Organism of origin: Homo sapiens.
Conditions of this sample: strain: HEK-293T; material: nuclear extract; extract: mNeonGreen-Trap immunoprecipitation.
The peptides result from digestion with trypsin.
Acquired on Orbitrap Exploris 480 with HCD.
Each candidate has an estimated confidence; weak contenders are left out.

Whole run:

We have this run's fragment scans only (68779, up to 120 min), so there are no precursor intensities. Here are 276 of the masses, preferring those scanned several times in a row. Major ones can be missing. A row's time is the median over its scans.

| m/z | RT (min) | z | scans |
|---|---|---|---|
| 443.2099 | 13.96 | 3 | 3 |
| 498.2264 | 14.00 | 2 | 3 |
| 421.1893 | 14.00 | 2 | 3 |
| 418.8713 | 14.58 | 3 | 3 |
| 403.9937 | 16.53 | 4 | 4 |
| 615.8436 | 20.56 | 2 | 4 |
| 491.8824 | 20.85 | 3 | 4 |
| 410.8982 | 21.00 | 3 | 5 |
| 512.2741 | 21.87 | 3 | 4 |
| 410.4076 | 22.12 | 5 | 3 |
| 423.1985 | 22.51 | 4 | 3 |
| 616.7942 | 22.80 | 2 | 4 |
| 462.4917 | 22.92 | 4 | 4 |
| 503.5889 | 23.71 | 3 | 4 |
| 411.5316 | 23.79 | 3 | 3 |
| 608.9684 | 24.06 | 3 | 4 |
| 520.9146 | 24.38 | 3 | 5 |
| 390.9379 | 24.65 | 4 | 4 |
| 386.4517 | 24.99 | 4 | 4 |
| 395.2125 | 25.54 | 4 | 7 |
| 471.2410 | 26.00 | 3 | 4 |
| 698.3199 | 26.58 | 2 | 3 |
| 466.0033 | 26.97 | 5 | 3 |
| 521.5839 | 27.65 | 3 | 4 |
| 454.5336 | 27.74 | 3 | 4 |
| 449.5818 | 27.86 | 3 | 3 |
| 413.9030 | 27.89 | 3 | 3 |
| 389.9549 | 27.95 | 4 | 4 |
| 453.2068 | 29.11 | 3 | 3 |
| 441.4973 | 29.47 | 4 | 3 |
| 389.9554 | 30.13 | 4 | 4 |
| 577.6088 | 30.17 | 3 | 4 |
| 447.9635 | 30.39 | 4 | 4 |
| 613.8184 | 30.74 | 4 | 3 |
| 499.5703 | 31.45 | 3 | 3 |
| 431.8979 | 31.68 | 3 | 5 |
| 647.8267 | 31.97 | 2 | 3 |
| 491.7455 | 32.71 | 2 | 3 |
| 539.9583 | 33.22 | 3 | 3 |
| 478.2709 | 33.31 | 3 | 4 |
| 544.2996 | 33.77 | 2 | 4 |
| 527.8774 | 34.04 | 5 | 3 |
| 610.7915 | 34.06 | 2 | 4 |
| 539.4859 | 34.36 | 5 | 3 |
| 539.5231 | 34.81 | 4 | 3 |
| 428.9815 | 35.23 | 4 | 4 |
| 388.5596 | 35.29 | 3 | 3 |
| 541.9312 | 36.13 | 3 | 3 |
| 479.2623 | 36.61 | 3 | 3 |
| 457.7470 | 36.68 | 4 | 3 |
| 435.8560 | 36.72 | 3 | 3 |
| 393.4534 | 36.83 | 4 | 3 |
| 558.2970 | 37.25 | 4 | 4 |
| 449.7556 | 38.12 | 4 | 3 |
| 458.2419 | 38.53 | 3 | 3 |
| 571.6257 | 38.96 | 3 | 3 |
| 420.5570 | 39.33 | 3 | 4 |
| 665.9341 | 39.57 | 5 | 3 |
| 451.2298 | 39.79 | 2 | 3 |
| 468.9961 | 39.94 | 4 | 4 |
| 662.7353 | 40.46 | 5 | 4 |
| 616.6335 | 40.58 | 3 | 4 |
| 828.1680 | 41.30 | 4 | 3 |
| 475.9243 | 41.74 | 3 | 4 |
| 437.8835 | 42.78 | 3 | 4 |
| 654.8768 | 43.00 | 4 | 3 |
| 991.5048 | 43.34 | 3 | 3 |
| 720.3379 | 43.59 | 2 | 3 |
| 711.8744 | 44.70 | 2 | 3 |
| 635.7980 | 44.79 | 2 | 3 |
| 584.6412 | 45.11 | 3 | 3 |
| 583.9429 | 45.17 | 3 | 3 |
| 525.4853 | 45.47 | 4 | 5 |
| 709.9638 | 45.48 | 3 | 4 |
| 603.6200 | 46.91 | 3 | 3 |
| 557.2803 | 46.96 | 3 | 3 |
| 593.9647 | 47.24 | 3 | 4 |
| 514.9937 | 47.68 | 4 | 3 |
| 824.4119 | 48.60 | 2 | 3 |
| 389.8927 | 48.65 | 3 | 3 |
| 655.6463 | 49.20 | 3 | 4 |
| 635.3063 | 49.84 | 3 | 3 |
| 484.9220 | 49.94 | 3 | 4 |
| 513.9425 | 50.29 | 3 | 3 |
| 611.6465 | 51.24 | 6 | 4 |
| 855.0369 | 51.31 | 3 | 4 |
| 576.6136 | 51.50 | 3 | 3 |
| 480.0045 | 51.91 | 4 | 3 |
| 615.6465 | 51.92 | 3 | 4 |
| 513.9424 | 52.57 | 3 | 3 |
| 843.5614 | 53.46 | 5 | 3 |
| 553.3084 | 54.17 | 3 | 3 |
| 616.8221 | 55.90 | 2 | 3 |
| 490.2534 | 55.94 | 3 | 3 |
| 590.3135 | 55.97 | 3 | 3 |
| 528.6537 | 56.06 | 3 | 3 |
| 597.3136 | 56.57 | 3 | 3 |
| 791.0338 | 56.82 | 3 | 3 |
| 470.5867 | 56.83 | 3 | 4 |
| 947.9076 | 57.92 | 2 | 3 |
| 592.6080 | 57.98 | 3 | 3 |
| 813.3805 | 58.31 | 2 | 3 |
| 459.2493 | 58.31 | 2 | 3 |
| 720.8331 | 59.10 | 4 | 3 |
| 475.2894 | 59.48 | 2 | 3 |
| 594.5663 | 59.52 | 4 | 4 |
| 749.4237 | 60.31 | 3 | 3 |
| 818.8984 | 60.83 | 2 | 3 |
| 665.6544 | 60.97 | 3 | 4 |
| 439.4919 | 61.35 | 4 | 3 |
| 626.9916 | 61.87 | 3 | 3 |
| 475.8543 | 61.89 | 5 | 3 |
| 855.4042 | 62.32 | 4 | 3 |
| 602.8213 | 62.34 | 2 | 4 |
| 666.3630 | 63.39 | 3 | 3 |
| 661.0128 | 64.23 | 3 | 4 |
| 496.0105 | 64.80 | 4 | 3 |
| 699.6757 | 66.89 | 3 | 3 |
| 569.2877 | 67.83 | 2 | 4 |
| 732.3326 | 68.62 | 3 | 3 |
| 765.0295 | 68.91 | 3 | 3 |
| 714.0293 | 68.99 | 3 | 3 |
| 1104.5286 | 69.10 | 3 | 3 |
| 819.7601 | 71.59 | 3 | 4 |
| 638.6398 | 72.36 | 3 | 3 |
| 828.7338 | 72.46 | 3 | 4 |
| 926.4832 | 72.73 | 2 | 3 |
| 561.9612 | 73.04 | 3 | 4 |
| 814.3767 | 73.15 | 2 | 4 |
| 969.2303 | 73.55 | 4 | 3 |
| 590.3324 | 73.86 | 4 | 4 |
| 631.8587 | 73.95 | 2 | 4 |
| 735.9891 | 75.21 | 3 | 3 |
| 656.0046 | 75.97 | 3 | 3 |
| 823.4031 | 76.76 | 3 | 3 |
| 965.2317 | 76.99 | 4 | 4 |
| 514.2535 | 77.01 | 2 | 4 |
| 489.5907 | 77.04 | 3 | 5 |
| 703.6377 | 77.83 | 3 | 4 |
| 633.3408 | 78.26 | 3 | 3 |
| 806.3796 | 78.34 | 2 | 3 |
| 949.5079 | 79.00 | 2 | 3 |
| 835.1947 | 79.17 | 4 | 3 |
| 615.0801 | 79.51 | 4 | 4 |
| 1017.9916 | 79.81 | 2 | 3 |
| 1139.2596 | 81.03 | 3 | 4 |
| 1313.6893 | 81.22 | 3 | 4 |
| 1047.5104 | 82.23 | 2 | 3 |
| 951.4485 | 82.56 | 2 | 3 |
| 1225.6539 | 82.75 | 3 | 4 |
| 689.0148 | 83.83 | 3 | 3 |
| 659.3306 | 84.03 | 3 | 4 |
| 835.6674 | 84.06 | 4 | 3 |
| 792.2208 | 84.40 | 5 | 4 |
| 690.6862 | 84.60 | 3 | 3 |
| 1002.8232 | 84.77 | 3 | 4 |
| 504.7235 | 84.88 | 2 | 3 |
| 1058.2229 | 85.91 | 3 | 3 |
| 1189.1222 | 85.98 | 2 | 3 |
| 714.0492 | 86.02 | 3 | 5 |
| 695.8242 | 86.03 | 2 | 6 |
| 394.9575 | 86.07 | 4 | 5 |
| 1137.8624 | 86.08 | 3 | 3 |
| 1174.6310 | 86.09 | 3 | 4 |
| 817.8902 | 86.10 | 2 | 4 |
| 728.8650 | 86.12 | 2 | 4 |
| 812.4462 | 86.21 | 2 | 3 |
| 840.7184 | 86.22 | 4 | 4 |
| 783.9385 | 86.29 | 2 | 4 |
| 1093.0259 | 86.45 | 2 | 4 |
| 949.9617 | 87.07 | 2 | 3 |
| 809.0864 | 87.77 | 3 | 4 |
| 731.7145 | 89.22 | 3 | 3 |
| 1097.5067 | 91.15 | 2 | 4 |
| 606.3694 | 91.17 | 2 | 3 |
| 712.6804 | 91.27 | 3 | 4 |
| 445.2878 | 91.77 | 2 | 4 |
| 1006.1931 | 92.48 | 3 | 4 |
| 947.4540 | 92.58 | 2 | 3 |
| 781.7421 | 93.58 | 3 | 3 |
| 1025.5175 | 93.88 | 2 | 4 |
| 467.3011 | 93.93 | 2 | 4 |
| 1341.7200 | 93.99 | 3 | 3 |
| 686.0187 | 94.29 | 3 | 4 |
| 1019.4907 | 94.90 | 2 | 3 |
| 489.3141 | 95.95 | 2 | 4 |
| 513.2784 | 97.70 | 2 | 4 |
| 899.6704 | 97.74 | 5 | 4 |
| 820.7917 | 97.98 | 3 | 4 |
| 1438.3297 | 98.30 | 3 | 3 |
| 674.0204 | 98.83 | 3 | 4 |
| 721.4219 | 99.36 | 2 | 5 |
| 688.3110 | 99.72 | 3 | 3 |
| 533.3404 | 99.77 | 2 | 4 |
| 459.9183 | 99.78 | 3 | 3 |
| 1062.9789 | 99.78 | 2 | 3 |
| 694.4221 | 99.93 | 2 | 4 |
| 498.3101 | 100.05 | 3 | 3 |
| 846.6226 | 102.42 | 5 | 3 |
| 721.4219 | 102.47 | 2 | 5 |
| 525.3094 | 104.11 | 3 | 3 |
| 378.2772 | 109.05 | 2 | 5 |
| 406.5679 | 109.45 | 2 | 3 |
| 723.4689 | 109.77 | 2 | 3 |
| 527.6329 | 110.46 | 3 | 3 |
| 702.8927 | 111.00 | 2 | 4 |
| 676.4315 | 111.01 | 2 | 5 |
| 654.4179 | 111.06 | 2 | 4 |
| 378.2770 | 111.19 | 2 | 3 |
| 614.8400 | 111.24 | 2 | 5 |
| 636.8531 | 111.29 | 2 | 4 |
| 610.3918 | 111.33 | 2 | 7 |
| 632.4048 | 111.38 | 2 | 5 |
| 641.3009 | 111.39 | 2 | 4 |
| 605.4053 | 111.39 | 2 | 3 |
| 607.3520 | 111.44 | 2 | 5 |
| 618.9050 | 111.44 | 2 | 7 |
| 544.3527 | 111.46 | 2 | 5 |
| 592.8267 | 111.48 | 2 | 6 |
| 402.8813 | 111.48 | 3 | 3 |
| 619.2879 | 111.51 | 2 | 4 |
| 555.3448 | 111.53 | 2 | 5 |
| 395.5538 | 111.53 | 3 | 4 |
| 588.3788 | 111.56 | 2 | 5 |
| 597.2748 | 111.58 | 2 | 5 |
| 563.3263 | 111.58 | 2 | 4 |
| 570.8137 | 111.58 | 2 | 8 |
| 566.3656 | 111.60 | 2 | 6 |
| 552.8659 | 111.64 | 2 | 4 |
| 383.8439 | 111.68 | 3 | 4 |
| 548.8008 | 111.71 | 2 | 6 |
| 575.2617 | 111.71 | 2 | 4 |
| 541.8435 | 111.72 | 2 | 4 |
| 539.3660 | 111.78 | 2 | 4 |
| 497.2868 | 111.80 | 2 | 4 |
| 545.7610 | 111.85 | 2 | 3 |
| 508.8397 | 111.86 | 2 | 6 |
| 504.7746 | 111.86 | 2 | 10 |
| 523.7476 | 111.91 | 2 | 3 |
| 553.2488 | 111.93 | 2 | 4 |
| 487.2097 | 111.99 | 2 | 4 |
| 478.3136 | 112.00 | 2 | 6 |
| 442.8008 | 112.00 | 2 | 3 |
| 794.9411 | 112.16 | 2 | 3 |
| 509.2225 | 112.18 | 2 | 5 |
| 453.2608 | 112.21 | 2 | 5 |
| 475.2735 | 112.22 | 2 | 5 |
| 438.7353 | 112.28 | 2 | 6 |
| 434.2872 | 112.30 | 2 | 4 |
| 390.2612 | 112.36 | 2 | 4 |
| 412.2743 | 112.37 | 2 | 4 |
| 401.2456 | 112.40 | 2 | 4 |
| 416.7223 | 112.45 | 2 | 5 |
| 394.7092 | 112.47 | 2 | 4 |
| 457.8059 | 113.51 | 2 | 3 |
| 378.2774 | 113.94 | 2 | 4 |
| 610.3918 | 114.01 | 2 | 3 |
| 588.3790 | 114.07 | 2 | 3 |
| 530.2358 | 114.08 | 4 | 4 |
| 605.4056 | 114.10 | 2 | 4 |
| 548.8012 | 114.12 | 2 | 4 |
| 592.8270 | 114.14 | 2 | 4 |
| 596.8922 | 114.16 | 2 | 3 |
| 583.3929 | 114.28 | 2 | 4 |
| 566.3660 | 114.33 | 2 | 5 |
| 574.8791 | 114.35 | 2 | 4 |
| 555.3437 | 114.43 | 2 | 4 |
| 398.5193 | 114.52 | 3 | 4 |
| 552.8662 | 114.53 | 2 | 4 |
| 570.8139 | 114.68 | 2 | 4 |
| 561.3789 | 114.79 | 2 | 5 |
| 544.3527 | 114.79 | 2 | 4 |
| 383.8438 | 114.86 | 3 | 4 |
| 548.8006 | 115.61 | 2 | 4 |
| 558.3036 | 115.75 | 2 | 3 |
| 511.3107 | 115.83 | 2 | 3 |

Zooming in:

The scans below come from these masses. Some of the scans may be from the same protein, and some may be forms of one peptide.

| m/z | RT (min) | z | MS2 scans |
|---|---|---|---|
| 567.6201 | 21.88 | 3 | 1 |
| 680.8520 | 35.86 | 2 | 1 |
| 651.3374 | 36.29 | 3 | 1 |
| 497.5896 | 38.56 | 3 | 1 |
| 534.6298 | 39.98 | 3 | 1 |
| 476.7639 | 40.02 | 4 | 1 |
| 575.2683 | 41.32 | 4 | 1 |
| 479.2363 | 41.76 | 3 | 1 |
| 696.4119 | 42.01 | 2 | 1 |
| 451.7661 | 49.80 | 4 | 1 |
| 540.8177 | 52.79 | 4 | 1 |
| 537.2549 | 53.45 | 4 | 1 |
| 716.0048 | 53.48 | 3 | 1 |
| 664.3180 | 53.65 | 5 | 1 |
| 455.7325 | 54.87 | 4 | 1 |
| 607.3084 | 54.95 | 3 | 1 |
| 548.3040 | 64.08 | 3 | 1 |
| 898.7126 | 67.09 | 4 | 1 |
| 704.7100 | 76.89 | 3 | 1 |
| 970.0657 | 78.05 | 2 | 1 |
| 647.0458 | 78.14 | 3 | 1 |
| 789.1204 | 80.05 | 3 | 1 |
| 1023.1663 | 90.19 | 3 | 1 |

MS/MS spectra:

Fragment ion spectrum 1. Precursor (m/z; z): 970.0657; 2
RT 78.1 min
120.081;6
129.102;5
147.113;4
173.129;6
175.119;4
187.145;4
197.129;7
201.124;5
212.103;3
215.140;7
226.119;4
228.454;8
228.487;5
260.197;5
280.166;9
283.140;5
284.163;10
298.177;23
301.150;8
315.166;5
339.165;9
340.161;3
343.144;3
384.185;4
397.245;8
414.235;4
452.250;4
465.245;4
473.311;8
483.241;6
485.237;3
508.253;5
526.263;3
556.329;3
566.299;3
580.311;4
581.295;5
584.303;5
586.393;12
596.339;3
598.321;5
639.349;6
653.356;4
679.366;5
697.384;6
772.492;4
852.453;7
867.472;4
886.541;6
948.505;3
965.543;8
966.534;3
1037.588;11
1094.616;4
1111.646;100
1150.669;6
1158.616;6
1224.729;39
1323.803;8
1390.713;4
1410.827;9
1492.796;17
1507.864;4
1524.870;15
Possible identities:
1. ITTVNSVLPQNSVLGGVLK: 99%
Source protein: E3 ubiquitin-protein ligase RNF169 (RNF169, Q8NCN4)
Ion assignments: y1 = 147.113 | y2 = 260.197 | y5 = 473.311 | y6 = 586.393 | y8 = 772.492 | y9 = 886.541 | y11 = 1111.646 | y11^2 = 556.329 | y12 = 1224.729 | y13 = 1323.803 | y14 = 1410.827 | y15 = 1524.870 | b2 = 215.140 | y1-H2O = 129.102 | y11-NH3 = 1094.616 | y15-NH3 = 1507.864 | b2-H2O = 197.129 | b3-H2O = 298.177 | b4-H2O = 397.245 | b6-H2O = 598.321 | b7-H2O = 697.384 | a2 = 187.145 | int. TV-CO = 173.129 | int. TV = 201.124 | int. PQ = 226.119 | int. VNS-H2O = 283.140 | int. VNS = 301.150 | int. TVN = 315.166 | int. PQN = 340.161 | int. NSVL = 414.235 | int. PQNSV = 526.263 | int. PQNSVL = 639.349

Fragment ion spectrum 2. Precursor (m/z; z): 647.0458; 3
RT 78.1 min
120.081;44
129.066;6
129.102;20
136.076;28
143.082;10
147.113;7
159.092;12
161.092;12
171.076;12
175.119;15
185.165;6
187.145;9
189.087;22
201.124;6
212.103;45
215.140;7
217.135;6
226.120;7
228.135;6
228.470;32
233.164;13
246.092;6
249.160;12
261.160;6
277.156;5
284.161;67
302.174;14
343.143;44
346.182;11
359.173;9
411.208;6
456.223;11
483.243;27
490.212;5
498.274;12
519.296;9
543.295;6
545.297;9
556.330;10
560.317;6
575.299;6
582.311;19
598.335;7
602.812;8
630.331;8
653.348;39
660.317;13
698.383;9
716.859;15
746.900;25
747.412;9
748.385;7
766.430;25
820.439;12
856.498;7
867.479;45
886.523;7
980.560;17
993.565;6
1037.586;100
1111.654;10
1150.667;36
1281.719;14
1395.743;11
Same neutral mass as scan 1, in a different charge state and at about the same time. Shared peaks include that scan's b2, y1, y11 and y11^2.
Possible identities:
1. ITTVNSVLPQNSVLGGVLK: 60%
Source protein: E3 ubiquitin-protein ligase RNF169 (RNF169, Q8NCN4), if the peptide is right
Ion assignments: y1 = 147.113 | y11 = 1111.654 | y11^2 = 556.330 | b2 = 215.140 | y1-H2O = 129.102 | b7-NH3 = 698.383 | a2 = 187.145

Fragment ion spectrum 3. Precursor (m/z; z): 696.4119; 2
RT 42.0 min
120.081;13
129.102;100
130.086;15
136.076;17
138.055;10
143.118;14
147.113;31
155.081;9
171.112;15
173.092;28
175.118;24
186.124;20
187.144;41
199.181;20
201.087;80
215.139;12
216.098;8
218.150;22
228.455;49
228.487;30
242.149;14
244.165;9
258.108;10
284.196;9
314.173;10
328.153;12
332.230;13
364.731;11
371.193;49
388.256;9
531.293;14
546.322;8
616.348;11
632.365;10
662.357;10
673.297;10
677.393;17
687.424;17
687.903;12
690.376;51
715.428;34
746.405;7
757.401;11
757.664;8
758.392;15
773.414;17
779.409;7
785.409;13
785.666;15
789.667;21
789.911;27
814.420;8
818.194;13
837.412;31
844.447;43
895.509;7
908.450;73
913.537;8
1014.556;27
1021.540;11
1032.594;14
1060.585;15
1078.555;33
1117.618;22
Possible identities:
1. RFVNVVPTFGKK: 90%
Source protein: Ubiquitin-like FUBI-ribosomal protein eS30 fusion protein (FAU, P62861)
Ion assignments: y1 = 147.113 | y3 = 332.230 | y6 = 677.393 | b5 = 616.348 | b6 = 715.428 | b8 = 913.537 | b9 = 1060.585 | b10 = 1117.618 | y1-H2O = 129.102 | y1-NH3 = 130.086 | b8-H2O = 895.509 | a9 = 1032.594 | parent-NH3^2 = 687.903 | imm(F) = 120.081
Probably mixed in: AEIGIAM(+15.99)GSGTAVAK (2+), giving b2 = 201.087 | y2 = 218.150 | b3 = 314.173 | b4 = 371.193 | y4 = 388.256 | y6 = 546.322 | y8 = 690.376 | y9 = 837.412 | y10 = 908.450 | y11 = 1021.540 | y12 = 1078.555

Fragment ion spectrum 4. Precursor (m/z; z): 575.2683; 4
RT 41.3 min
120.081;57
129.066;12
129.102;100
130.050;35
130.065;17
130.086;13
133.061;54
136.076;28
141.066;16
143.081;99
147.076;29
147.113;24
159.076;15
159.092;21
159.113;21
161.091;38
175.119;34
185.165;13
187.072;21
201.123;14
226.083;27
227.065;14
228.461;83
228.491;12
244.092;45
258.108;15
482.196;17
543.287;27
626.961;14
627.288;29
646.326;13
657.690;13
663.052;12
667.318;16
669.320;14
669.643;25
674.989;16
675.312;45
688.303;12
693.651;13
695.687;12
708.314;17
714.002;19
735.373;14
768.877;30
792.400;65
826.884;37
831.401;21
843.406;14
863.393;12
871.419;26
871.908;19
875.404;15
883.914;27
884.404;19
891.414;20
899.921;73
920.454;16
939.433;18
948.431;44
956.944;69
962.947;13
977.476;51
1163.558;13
Possible identities:
1. AADQNGGGGRHNWGQGFRLGDQ: 99%
Source protein: Derlin-1 (DERL1, Q9BUN8)
Ion assignments: y1 = 147.076 | y6 = 735.373 | y7 = 792.400 | y8 = 920.454 | y9 = 977.476 | y10 = 1163.558 | y16^2 = 871.419 | y17^2 = 899.921 | y18^2 = 956.944 | b2 = 143.081 | b3 = 258.108 | b10 = 884.404 | y1-H2O = 129.066 | y1-NH3 = 130.050 | y2-H2O = 244.092 | y17-NH3^2 = 891.414 | y18-NH3^2 = 948.431 | b5-H2O = 482.196 | int. AD-CO = 159.076 | int. AD = 187.072 | imm(F) = 120.081 | imm(W) = 159.092

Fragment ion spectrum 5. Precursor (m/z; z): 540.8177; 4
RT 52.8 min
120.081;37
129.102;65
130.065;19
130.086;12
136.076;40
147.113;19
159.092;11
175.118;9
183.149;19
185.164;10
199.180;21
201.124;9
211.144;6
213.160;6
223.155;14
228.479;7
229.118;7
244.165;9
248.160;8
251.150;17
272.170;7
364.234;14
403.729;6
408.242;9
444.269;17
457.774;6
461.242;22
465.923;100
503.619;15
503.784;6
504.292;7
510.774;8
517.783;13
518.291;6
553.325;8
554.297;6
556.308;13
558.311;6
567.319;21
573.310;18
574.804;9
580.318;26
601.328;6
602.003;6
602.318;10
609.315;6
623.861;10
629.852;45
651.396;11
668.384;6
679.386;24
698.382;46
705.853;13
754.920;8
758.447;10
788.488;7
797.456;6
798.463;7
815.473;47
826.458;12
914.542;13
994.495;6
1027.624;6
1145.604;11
Possible identities:
1. LDKAQIHDLVLVGGSTRIPK: 99%
Source protein: Heat shock 70 kDa protein 1A (HSPA1A, P0DMV8)
Ion assignments: y1 = 147.113 | y2 = 244.165 | y7 = 758.447 | y8 = 815.473 | y8^2 = 408.242 | y9 = 914.542 | y9^2 = 457.774 | y10 = 1027.624 | b2 = 229.118 | b5 = 556.308 | b7^2 = 403.729 | b8^2 = 461.242 | b9^2 = 517.783 | b10^2 = 567.319 | b11^2 = 623.861 | b17^3 = 602.003 | y1-H2O = 129.102 | y1-NH3 = 130.086 | y8-H2O = 797.456 | b10-H2O^2 = 558.311 | a2 = 201.124

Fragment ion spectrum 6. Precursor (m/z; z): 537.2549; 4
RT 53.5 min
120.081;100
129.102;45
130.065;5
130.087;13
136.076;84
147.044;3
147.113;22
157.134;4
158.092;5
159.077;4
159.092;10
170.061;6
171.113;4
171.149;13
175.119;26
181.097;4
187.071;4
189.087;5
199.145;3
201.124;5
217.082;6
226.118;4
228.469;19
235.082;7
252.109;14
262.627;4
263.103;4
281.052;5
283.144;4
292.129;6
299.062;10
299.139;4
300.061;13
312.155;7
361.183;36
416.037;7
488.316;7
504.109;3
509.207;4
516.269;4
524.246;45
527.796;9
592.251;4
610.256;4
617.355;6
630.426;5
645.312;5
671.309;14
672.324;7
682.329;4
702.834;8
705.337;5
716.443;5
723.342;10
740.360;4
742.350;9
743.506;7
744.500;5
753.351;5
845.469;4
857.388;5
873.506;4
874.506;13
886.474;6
Possible identities:
1. NHQETLKYQFDAFYGER: 99%
Source protein: Kinesin-like protein KIF22 (KIF22, Q14807)
Ion assignments: y1 = 175.119 | y3 = 361.183 | y3^2 = 181.097 | y4 = 524.246 | y4^2 = 262.627 | y5 = 671.309 | y6 = 742.350 | y7 = 857.388 | b2 = 252.109 | b4 = 509.207 | b5 = 610.256 | b6 = 723.342 | b10^2 = 645.312 | b11^2 = 702.834 | y1-NH3 = 158.092 | b2-NH3 = 235.082 | b5-H2O = 592.251 | b6-H2O = 705.337 | int. DA-CO = 159.077 | int. DA = 187.071 | int. FD = 263.103 | int. YQ = 292.129 | imm(F) = 120.081 | imm(Y) = 136.076

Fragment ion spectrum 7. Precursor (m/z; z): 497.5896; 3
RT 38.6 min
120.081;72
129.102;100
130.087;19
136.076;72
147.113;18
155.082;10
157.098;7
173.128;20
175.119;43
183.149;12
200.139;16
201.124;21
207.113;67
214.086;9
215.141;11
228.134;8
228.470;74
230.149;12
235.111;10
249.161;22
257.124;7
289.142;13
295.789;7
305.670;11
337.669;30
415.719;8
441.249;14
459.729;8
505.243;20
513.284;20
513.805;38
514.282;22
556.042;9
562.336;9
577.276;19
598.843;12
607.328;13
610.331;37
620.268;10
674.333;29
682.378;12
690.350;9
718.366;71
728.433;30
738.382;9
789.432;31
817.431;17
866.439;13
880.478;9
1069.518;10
Possible identities:
1. RGGVSGFGVPPASM(+15.99)R: 90%
Source protein: Derlin-1 (DERL1, Q9BUN8)
Ion assignments: y1 = 175.119 | y5 = 577.276 | y5^2 = 289.142 | y6 = 674.333 | y6^2 = 337.669 | y8^2 = 415.719 | b6 = 514.282 | b8 = 718.366 | b9 = 817.431 | y6-CH4SO = 610.331 | y6-CH4SO^2 = 305.670 | a9 = 789.432 | imm(F) = 120.081

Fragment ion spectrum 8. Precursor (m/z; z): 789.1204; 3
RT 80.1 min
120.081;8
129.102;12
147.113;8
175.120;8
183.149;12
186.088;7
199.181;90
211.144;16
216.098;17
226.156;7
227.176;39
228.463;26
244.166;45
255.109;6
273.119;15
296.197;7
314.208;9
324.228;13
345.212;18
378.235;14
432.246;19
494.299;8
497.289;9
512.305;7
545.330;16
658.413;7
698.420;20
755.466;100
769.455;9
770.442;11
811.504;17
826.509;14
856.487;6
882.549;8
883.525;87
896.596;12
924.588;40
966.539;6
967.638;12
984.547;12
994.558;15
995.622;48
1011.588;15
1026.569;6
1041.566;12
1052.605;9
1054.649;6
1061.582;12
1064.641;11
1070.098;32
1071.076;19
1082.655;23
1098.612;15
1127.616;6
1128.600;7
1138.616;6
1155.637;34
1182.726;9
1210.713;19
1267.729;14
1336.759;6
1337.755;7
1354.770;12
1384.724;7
Possible identities:
1. LLSLDRLLASQGSQGAPLLSTPK: 99%
Source protein: Kinesin-like protein KIF22 (KIF22, Q14807)
Ion assignments: y1 = 147.113 | y2 = 244.166 | y3 = 345.212 | y4 = 432.246 | y5 = 545.330 | y6 = 658.413 | y7 = 755.466 | y7^2 = 378.235 | y8 = 826.509 | y9 = 883.525 | y10 = 1011.588 | y11 = 1098.612 | y12 = 1155.637 | y20^2 = 1026.569 | y21^2 = 1070.098 | b2 = 227.176 | b3 = 314.208 | b6 = 698.420 | b7 = 811.504 | b8 = 924.588 | b9 = 995.622 | b10 = 1082.655 | b11 = 1210.713 | b12 = 1267.729 | b13 = 1354.770 | y1-H2O = 129.102 | y2-H2O = 226.156 | y10-NH3 = 994.558 | y10-H2O^2 = 497.289 | y12-NH3 = 1138.616 | b3-H2O = 296.197 | b10-H2O = 1064.641 | b13-H2O = 1336.759 | a2 = 199.181 | a8 = 896.596 | a11 = 1182.726 | int. PL-CO = 183.149 | int. QG = 186.088 | int. PL = 211.144 | int. SQ = 216.098 | int. SQG-H2O = 255.109 | int. SQG = 273.119 | int. PLL = 324.228 | int. PLLST = 512.305 | b13-H2O 13C = 1337.755

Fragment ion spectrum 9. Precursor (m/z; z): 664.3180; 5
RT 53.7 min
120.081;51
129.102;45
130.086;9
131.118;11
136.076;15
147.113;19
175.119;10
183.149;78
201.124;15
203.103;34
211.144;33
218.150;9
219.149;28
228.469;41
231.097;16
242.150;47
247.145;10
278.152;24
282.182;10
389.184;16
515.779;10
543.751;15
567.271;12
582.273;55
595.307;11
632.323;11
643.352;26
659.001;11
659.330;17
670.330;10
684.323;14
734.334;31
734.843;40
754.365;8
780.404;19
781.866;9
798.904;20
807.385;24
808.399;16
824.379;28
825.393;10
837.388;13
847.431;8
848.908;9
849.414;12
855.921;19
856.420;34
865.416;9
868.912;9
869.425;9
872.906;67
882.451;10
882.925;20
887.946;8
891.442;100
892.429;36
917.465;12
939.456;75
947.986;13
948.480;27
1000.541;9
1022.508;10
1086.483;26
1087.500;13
Possible identities:
1. TEGDLQGDHQKEVALDITSSEEKPDVSFDK: 90%
Source protein: Complex I intermediate-associated protein 30, mitochondrial (NDUFAF1, Q9Y375)
Ion assignments: y1 = 147.113 | y5 = 595.307 | y7 = 807.385 | y12^2 = 684.323 | y13^2 = 734.843 | y15^2 = 848.908 | b2 = 231.097 | b16^2 = 868.912 | y1-H2O = 129.102 | y1-NH3 = 130.086 | y8-H2O = 917.465 | a2 = 203.103 | imm(F) = 120.081 | y15^2 13C = 849.414

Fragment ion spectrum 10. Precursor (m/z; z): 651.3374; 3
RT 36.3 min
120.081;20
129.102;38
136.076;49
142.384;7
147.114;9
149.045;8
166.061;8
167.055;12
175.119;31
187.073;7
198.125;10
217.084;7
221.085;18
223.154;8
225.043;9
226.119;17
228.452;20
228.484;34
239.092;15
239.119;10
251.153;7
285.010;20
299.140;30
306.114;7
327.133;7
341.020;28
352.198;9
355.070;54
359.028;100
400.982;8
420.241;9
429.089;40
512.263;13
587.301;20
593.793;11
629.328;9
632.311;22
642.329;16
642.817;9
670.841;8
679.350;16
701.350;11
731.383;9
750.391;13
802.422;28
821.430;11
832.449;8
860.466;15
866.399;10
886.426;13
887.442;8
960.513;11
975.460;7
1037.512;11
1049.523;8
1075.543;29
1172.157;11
Possible identities:
1. THLQAQAASEIAVGHQYK: 99%
Source protein: Solute carrier family 25 member 35 (SLC25A35, Q3KQZ1)
Ion assignments: y1 = 147.114 | y5 = 632.311 | y6 = 731.383 | y7 = 802.422 | y13^2 = 701.350 | b3 = 352.198 | b6 = 679.350 | b7 = 750.391 | b8 = 821.430 | b10 = 1037.512 | y1-H2O = 129.102 | imm(Y) = 136.076

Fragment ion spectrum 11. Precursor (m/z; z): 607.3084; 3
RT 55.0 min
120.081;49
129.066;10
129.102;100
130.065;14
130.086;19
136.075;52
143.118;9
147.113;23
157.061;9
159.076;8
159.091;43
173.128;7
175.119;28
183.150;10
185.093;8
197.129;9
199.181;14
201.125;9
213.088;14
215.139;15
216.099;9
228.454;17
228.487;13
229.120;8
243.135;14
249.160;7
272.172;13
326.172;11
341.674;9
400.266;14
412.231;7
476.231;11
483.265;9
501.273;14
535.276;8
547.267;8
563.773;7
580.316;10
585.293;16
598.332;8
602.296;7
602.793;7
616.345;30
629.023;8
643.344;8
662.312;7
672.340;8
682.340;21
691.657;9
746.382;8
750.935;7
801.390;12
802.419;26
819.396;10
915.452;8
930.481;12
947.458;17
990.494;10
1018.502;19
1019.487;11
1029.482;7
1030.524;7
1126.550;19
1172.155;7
Possible identities:
1. DLRAEFSAGAWSEPRK: 99%
Source protein: ADP-ribosylation factor-like protein 6-interacting protein 6 (ARL6IP6, Q8N6S5)
Ion assignments: y1 = 147.113 | y3 = 400.266 | y5 = 616.345 | y6 = 802.419 | y8 = 930.481 | b2 = 229.120 | b5 = 585.293 | b7 = 819.396 | b9 = 947.458 | b10 = 1018.502 | b11^2 = 602.793 | y1-H2O = 129.102 | y1-NH3 = 130.086 | y5-H2O = 598.332 | b7-H2O = 801.390 | a2 = 201.125 | a10 = 990.494 | int. SAG = 216.099 | imm(F) = 120.081 | imm(W) = 159.091

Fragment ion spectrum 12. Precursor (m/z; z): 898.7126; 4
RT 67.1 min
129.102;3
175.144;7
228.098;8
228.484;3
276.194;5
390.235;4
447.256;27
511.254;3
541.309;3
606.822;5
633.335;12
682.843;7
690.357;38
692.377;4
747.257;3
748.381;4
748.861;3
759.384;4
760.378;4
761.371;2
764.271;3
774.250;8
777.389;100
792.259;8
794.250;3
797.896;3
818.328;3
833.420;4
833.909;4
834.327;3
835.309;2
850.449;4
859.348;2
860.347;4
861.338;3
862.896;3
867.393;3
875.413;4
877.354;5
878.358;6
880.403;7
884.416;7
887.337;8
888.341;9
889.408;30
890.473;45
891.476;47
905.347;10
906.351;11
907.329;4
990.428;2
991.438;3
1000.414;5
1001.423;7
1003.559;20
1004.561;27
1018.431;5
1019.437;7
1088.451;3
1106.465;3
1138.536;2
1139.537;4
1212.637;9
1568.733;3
Possible identities:
1. LEEERHNLITEMVALNPDFKPPADYKPPATR: 60%
Source protein: Splicing factor 1 (SF1, Q15637), if the peptide is right
Ion assignments: y5 = 541.309 | y11 = 1212.637 | y11^2 = 606.822 | y15^2 = 850.449 | b8^2 = 511.254 | b11^2 = 682.843 | b13^2 = 797.896 | b14^2 = 833.420

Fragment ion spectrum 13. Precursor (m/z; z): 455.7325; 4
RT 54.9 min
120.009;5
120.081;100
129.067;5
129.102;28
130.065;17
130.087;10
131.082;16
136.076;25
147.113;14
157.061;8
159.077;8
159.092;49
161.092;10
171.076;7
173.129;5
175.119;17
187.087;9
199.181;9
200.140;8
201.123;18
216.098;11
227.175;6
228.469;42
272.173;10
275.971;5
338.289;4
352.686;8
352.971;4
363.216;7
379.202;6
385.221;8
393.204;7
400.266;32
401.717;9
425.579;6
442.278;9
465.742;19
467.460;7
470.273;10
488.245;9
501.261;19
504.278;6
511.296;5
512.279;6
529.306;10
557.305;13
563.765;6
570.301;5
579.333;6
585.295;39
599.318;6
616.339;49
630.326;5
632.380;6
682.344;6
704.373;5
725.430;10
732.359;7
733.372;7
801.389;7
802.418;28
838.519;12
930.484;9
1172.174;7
The same neutral mass as scan 11, in a different charge state and at about the same time. Recurring here: that scan's b5, y1, y3, y5, y6 and y8.
Possible identities:
1. DLRAEFSAGAWSEPRK: 99%
Source protein: ADP-ribosylation factor-like protein 6-interacting protein 6 (ARL6IP6, Q8N6S5)
Ion assignments: y1 = 147.113 | y3 = 400.266 | y4 = 529.306 | y5 = 616.339 | y6 = 802.418 | y6^2 = 401.717 | y8 = 930.484 | y8^2 = 465.742 | y9^2 = 501.261 | b3 = 385.221 | b5 = 585.295 | b6 = 732.359 | y1-H2O = 129.102 | y1-NH3 = 130.087 | y4-H2O = 511.296 | y4-NH3 = 512.279 | y5-NH3 = 599.318 | y6-NH3^2 = 393.204 | b7-H2O = 801.389 | a2 = 201.123 | a5 = 557.305 | a6 = 704.373 | int. AG = 129.067 | int. SA-CO = 131.082 | int. SA = 159.077 | int. SAG = 216.098 | int. LRAE = 470.273 | imm(F) = 120.081 | imm(W) = 159.092

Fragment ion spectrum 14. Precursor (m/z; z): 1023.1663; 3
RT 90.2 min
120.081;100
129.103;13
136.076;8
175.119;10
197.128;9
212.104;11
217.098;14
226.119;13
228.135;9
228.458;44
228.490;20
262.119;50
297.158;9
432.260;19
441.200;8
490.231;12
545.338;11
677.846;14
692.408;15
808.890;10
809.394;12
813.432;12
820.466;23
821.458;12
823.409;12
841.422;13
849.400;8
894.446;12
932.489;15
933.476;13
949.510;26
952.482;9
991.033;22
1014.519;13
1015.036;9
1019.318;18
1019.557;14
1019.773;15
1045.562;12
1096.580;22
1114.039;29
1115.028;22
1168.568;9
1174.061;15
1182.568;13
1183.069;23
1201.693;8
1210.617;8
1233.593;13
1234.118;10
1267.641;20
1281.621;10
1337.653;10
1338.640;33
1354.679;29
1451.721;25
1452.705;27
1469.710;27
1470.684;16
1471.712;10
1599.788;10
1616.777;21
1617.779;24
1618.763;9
Possible identities:
1. FNLDLTHPVEDGIFDSGNFEQFLREK: 99%
Source protein: Ribosomal protein eL22-like (RPL22L1, Q6P5R6)
Ion assignments: y3 = 432.260 | y4 = 545.338 | y5 = 692.408 | y6 = 820.466 | y7 = 949.510 | y8 = 1096.580 | y9 = 1210.617 | y10 = 1267.641 | y11 = 1354.679 | y11^2 = 677.846 | y12 = 1469.710 | y13 = 1616.777 | y13^2 = 808.890 | y19^2 = 1114.039 | y20^2 = 1182.568 | b2 = 262.119 | b4 = 490.231 | b7 = 841.422 | b11 = 1281.621 | b12 = 1338.640 | b13 = 1451.721 | y1-H2O = 129.103 | y7-NH3 = 932.489 | y11-NH3 = 1337.653 | y20-NH3^2 = 1174.061 | b7-H2O = 823.409 | b25-NH3^2 = 1452.705 | a7 = 813.432 | int. PV = 197.128 | int. NL = 228.135 | int. PVED = 441.200 | imm(F) = 120.081 | y13^2 13C = 809.394 | y20^2 13C = 1183.069 | y13 13C = 1617.779

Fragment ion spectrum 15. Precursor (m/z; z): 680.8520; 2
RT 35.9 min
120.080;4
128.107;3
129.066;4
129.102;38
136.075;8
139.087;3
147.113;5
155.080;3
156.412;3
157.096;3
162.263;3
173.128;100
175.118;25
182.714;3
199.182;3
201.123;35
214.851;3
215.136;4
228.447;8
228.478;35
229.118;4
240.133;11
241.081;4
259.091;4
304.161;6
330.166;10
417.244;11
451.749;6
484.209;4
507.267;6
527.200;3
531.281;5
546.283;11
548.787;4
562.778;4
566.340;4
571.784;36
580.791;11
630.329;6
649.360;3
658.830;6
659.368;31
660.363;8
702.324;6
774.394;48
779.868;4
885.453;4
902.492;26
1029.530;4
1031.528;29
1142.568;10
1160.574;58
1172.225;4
Possible identities:
1. TVEEKDLEIER: 99%
Source protein: Kinesin-like protein KIF22 (KIF22, Q14807)
Ion assignments: y1 = 175.118 | y2 = 304.161 | y3 = 417.244 | y4 = 546.283 | y5 = 659.368 | y6 = 774.394 | y7 = 902.492 | y7^2 = 451.749 | y8 = 1031.528 | y9 = 1160.574 | y9^2 = 580.791 | y10^2 = 630.329 | b2 = 201.123 | b3 = 330.166 | b6 = 702.324 | y7-NH3 = 885.453 | y8-H2O^2 = 507.267 | y9-H2O = 1142.568 | y9-H2O^2 = 571.784 | a2 = 173.128 | int. VE = 229.118 | int. EE-H2O = 241.081 | int. EE = 259.091

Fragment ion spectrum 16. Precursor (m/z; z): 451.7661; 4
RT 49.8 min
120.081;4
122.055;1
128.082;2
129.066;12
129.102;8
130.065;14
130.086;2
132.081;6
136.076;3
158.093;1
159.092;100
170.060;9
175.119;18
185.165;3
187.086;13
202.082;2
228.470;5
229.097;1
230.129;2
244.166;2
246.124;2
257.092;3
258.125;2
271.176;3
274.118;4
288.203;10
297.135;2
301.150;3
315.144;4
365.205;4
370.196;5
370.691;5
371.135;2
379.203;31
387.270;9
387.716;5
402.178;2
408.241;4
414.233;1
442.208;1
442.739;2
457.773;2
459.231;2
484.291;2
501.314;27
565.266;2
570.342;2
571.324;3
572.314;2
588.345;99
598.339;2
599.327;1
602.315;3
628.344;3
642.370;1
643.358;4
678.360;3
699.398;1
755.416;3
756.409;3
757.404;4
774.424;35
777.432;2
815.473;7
Relative to scan 5, the neutral mass is about 356.21 Da lighter. Shared peaks include that scan's y2, y8, y8^2 and y9^2.
Possible identities:
1. AQIHDLVLVGGSTRIPK: 90%
Source protein: Heat shock 70 kDa protein 1A (HSPA1A, P0DMV8)
Ion assignments: y2 = 244.166 | y8 = 815.473 | y8^2 = 408.241 | y9^2 = 457.773 | b5 = 565.266 | b6 = 678.360 | b7 = 777.432 | y1-H2O = 129.102 | y1-NH3 = 130.086
Probably mixed in: GAWSNVLR (2+), giving b2 = 129.066 | y1 = 175.119 | y2 = 288.203 | b3 = 315.144 | y3 = 387.270 | b4 = 402.178 | y4 = 501.314 | y5 = 588.345 | y6 = 774.424

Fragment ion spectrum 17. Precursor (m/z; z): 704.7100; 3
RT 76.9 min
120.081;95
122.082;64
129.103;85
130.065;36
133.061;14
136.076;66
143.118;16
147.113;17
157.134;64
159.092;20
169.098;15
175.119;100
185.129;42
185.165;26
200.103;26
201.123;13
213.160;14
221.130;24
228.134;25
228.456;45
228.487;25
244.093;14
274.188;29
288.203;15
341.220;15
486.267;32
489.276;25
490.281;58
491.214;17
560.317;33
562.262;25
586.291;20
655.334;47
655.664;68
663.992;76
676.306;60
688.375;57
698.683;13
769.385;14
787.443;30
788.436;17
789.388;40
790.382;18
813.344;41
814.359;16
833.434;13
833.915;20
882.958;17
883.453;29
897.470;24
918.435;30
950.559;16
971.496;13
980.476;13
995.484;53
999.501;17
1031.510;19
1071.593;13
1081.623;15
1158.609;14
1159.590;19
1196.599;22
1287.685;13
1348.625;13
Possible identities:
1. ALLGPALKDAMLELNASNDR: 99%
Source protein: Replication factor C subunit 2 (RFC2, P35250)
Ion assignments: y1 = 175.119 | y4 = 491.214 | y5 = 562.262 | y6 = 676.306 | y7 = 789.388 | y8 = 918.435 | y9 = 1031.510 | y12 = 1348.625 | b2 = 185.129 | b10 = 950.559 | b11 = 1081.623 | a2 = 157.134

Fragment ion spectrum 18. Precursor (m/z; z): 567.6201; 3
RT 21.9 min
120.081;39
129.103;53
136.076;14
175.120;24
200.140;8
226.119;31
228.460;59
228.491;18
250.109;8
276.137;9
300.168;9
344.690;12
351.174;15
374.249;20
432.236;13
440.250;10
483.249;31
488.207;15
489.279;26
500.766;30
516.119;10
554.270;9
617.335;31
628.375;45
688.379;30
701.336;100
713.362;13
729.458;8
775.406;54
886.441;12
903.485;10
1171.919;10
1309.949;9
Possible identities:
1. FQRPGDPQSAQDKAR: 99%
Source protein: Splicing factor 1 (SF1, Q15637)
Ion assignments: y1 = 175.120 | y3 = 374.249 | y4 = 489.279 | y5 = 617.335 | y6 = 688.379 | y6^2 = 344.690 | y7 = 775.406 | y9^2 = 500.766 | y13^2 = 713.362 | b2 = 276.137 | b3 = 432.236 | b6 = 701.336 | b6^2 = 351.174 | y5-H2O^2 = 300.168 | y8-NH3 = 886.441 | int. KA = 200.140 | int. PQ = 226.119 | imm(F) = 120.081

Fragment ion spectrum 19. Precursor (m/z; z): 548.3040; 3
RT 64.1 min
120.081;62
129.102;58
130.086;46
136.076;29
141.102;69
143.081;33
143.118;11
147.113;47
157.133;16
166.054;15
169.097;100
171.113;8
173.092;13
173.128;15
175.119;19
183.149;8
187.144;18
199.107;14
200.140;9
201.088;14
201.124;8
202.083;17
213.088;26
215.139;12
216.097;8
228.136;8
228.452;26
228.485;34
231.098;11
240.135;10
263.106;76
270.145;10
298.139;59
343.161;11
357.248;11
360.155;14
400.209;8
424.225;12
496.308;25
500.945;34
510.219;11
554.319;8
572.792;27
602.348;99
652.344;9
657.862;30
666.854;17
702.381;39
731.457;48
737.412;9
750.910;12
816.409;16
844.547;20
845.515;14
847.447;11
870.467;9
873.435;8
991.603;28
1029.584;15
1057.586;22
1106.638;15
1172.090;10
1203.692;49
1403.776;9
Possible identities:
1. AAPAEPDFIFRAPIK: 99%
Source protein: E3 ubiquitin-protein ligase RNF169 (RNF169, Q8NCN4)
Ion assignments: y1 = 147.113 | y3 = 357.248 | y6 = 731.457 | y7 = 844.547 | y8 = 991.603 | y8^2 = 496.308 | y9 = 1106.638 | y10 = 1203.692 | y10^2 = 602.348 | y12 = 1403.776 | y12^2 = 702.381 | y13^2 = 750.910 | y13^3 = 500.945 | b2 = 143.081 | b3 = 240.135 | y1-H2O = 129.102 | y1-NH3 = 130.086 | y11-H2O^2 = 657.862 | int. PAE = 298.139 | int. PDF = 360.155 | int. PAEPD = 510.219 | imm(F) = 120.081

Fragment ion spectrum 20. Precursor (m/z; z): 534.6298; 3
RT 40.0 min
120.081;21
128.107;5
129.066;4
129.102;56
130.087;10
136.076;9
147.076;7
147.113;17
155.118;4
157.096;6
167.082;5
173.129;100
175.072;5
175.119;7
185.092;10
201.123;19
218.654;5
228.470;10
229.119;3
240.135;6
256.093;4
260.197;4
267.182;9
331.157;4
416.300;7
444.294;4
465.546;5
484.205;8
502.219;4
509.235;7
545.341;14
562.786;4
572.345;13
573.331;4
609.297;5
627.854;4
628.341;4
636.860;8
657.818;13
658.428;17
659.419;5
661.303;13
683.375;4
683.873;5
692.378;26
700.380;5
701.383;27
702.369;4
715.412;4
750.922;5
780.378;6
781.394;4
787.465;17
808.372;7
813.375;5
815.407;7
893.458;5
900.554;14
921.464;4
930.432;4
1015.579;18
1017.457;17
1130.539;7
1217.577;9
Compared with scan 15, the neutral mass is about 241.18 Da heavier. Recurring here: scan 15's b2. Moved by the same mass: that scan's y1 to 416.300 (y3 here), y2 to 545.341 (y4 here), y3 to 658.428 (y5 here), y4 to 787.465 (y6 here), y5 to 900.554 (y7 here).
Possible identities:
1. TVEEKDLEIERLK: 99%
Source protein: Kinesin-like protein KIF22 (KIF22, Q14807)
Ion assignments: y1 = 147.113 | y2 = 260.197 | y3 = 416.300 | y4 = 545.341 | y5 = 658.428 | y6 = 787.465 | y7 = 900.554 | y8 = 1015.579 | y9^2 = 572.345 | y10^2 = 636.860 | y11^2 = 701.383 | y12^2 = 750.922 | b2 = 201.123 | b7 = 815.407 | y1-H2O = 129.102 | y1-NH3 = 130.087 | y10-H2O^2 = 627.854 | y10-NH3^2 = 628.341 | y11-H2O^2 = 692.378 | a2 = 173.129 | int. VE = 229.119 | int. EEKD = 502.219

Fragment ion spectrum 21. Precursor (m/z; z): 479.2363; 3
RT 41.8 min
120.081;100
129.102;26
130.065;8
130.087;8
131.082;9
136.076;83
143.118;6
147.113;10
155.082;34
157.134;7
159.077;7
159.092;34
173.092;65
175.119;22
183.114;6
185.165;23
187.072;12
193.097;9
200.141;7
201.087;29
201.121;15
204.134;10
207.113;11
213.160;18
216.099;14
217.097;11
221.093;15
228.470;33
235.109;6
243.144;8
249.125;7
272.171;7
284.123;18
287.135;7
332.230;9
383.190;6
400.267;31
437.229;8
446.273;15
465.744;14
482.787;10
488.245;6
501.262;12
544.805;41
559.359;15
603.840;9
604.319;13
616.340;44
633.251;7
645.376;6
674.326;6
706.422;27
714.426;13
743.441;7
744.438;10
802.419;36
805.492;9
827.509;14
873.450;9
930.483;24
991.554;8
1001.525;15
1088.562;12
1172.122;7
Relative to scan 13, this peptide measures about 384.21 Da lighter. The peaks in common include that scan's y1, y3, y5, y6, y8, y8^2 and y9^2. Moved by the same mass: scan 13's b5 to 201.087 (b2 here).
Possible identities:
1. AEFSAGAWSEPRK: 99%
Source protein: ADP-ribosylation factor-like protein 6-interacting protein 6 (ARL6IP6, Q8N6S5)
Ion assignments: y1 = 147.113 | y3 = 400.267 | y5 = 616.340 | y6 = 802.419 | y7 = 873.450 | y7^2 = 437.229 | y8 = 930.483 | y8^2 = 465.744 | y9 = 1001.525 | y9^2 = 501.262 | y10 = 1088.562 | b2 = 201.087 | y1-H2O = 129.102 | y1-NH3 = 130.087 | y12-NH3^2 = 674.326 | a2 = 173.092 | int. SA-CO = 131.082 | int. SA = 159.077 | int. FS-CO = 207.113 | int. SAG = 216.099 | int. FS-H2O = 217.097 | int. FS = 235.109 | int. SAGA = 287.135 | imm(F) = 120.081 | imm(W) = 159.092
Probably mixed in: YGEPGEVFINKGK (3+), giving y2 = 204.134 | b2 = 221.093 | y3 = 332.230 | y4 = 446.273 | y5 = 559.359 | b6 = 633.251 | y6 = 706.422 | y7 = 805.492 | y9 = 991.554

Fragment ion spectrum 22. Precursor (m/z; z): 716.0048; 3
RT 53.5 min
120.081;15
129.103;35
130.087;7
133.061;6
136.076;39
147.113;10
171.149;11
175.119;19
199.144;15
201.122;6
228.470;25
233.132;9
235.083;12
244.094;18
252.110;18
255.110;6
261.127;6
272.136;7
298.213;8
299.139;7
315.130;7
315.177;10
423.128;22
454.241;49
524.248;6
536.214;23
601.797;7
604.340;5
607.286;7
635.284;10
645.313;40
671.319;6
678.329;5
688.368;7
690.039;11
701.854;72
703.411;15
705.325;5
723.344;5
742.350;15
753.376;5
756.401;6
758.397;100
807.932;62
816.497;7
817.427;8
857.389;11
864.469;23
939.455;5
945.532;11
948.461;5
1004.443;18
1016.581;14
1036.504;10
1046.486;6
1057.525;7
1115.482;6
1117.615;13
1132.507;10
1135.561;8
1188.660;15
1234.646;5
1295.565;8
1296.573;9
The same neutral mass as scan 6, in a different charge state and at about the same time. The peaks in common include that scan's b2, b6, b10^2, y1, y4, y5, y6 and y7.
Possible identities:
1. NHQETLKYQFDAFYGER: 99%
Source protein: Kinesin-like protein KIF22 (KIF22, Q14807)
Ion assignments: y1 = 175.119 | y4 = 524.248 | y5 = 671.319 | y6 = 742.350 | y7 = 857.389 | y8 = 1004.443 | y9 = 1132.507 | y10 = 1295.565 | b2 = 252.110 | b4^2 = 255.110 | b6 = 723.344 | b10^2 = 645.313 | y9-NH3 = 1115.482 | y15-NH3^2 = 939.455 | b2-NH3 = 235.083 | b6-H2O = 705.325 | imm(F) = 120.081 | imm(Y) = 136.076 | y10 13C = 1296.573

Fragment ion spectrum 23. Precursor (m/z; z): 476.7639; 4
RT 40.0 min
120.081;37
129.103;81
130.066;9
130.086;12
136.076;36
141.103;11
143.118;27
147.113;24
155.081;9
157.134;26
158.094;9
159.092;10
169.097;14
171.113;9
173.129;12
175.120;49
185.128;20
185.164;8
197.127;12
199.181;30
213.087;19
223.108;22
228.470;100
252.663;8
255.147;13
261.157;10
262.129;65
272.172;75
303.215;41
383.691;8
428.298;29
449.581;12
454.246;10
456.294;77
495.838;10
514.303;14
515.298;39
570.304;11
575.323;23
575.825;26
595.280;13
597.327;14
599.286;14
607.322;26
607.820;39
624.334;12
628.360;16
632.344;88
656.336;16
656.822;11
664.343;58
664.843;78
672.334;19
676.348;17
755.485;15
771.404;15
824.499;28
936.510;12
Possible identities:
1. RSVLPPDGNGSPVLPDKR: 90%
Source protein: ADP-ribosylation factor-like protein 6-interacting protein 6 (ARL6IP6, Q8N6S5)
Ion assignments: y1 = 175.120 | y2 = 303.215 | y4 = 515.298 | y7 = 824.499 | y11^2 = 570.304 | y13^2 = 676.348 | b4 = 456.294 | y1-NH3 = 158.094 | a4 = 428.298

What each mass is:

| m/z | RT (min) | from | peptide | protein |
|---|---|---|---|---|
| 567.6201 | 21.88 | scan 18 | FQRPGDPQSAQDKAR | SF1 |
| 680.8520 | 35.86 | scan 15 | TVEEKDLEIER | KIF22 |
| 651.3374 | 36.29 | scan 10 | THLQAQAASEIAVGHQYK | SLC25A35 |
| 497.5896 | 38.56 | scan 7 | RGGVSGFGVPPASM(+15.99)R | DERL1 |
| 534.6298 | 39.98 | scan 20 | TVEEKDLEIERLK | KIF22 |
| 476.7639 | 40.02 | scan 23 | RSVLPPDGNGSPVLPDKR | ARL6IP6 |
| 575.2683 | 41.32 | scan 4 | AADQNGGGGRHNWGQGFRLGDQ | DERL1 |
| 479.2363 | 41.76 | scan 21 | AEFSAGAWSEPRK | ARL6IP6 |
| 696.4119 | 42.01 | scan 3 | RFVNVVPTFGKK | FAU |
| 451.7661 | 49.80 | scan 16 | AQIHDLVLVGGSTRIPK | HSPA1A |
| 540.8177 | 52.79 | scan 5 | LDKAQIHDLVLVGGSTRIPK | HSPA1A |
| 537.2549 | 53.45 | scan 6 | NHQETLKYQFDAFYGER | KIF22 |
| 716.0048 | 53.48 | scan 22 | NHQETLKYQFDAFYGER | KIF22 |
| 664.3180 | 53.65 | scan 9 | TEGDLQGDHQKEVALDITSSEEKPDVSFDK | NDUFAF1 |
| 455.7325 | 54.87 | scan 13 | DLRAEFSAGAWSEPRK | ARL6IP6 |
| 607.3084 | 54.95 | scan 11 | DLRAEFSAGAWSEPRK | ARL6IP6 |
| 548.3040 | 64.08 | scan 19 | AAPAEPDFIFRAPIK | RNF169 |
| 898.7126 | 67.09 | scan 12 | LEEERHNLITEMVALNPDFKPPADYKPPATR (uncertain) | SF1, if the peptide is right |
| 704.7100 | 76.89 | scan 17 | ALLGPALKDAMLELNASNDR | RFC2 |
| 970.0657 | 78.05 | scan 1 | ITTVNSVLPQNSVLGGVLK | RNF169 |
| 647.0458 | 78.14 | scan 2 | ITTVNSVLPQNSVLGGVLK (uncertain) | RNF169, if the peptide is right |
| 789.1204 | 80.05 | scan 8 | LLSLDRLLASQGSQGAPLLSTPK | KIF22 |
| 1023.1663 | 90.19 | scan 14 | FNLDLTHPVEDGIFDSGNFEQFLREK | RPL22L1 |

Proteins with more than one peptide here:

- Scans 1 and 19: 2 peptides of E3 ubiquitin-protein ligase RNF169 (RNF169, Q8NCN4). These scans cover residues 162-176 and 570-588 of its 708 residues. Scan 2 may belong here too.
- Scans 4 and 7: 2 peptides of Derlin-1 (DERL1, Q9BUN8). These scans cover residues 214-228 and 230-251 of its 251 residues.
- Scans 5 and 16: 2 peptides of Heat shock 70 kDa protein 1A (HSPA1A, P0DMV8). These scans cover residues 326-345 of its 641 residues.
- Scans 6, 8, 15, 20 and 22: 4 peptides of Kinesin-like protein KIF22 (KIF22, Q14807). These scans cover residues 81-97, 443-465 and 474-486 of its 665 residues.
- Scans 11, 13, 21 and 23: 3 peptides of ADP-ribosylation factor-like protein 6-interacting protein 6 (ARL6IP6, Q8N6S5). These scans cover residues 54-87 of its 226 residues.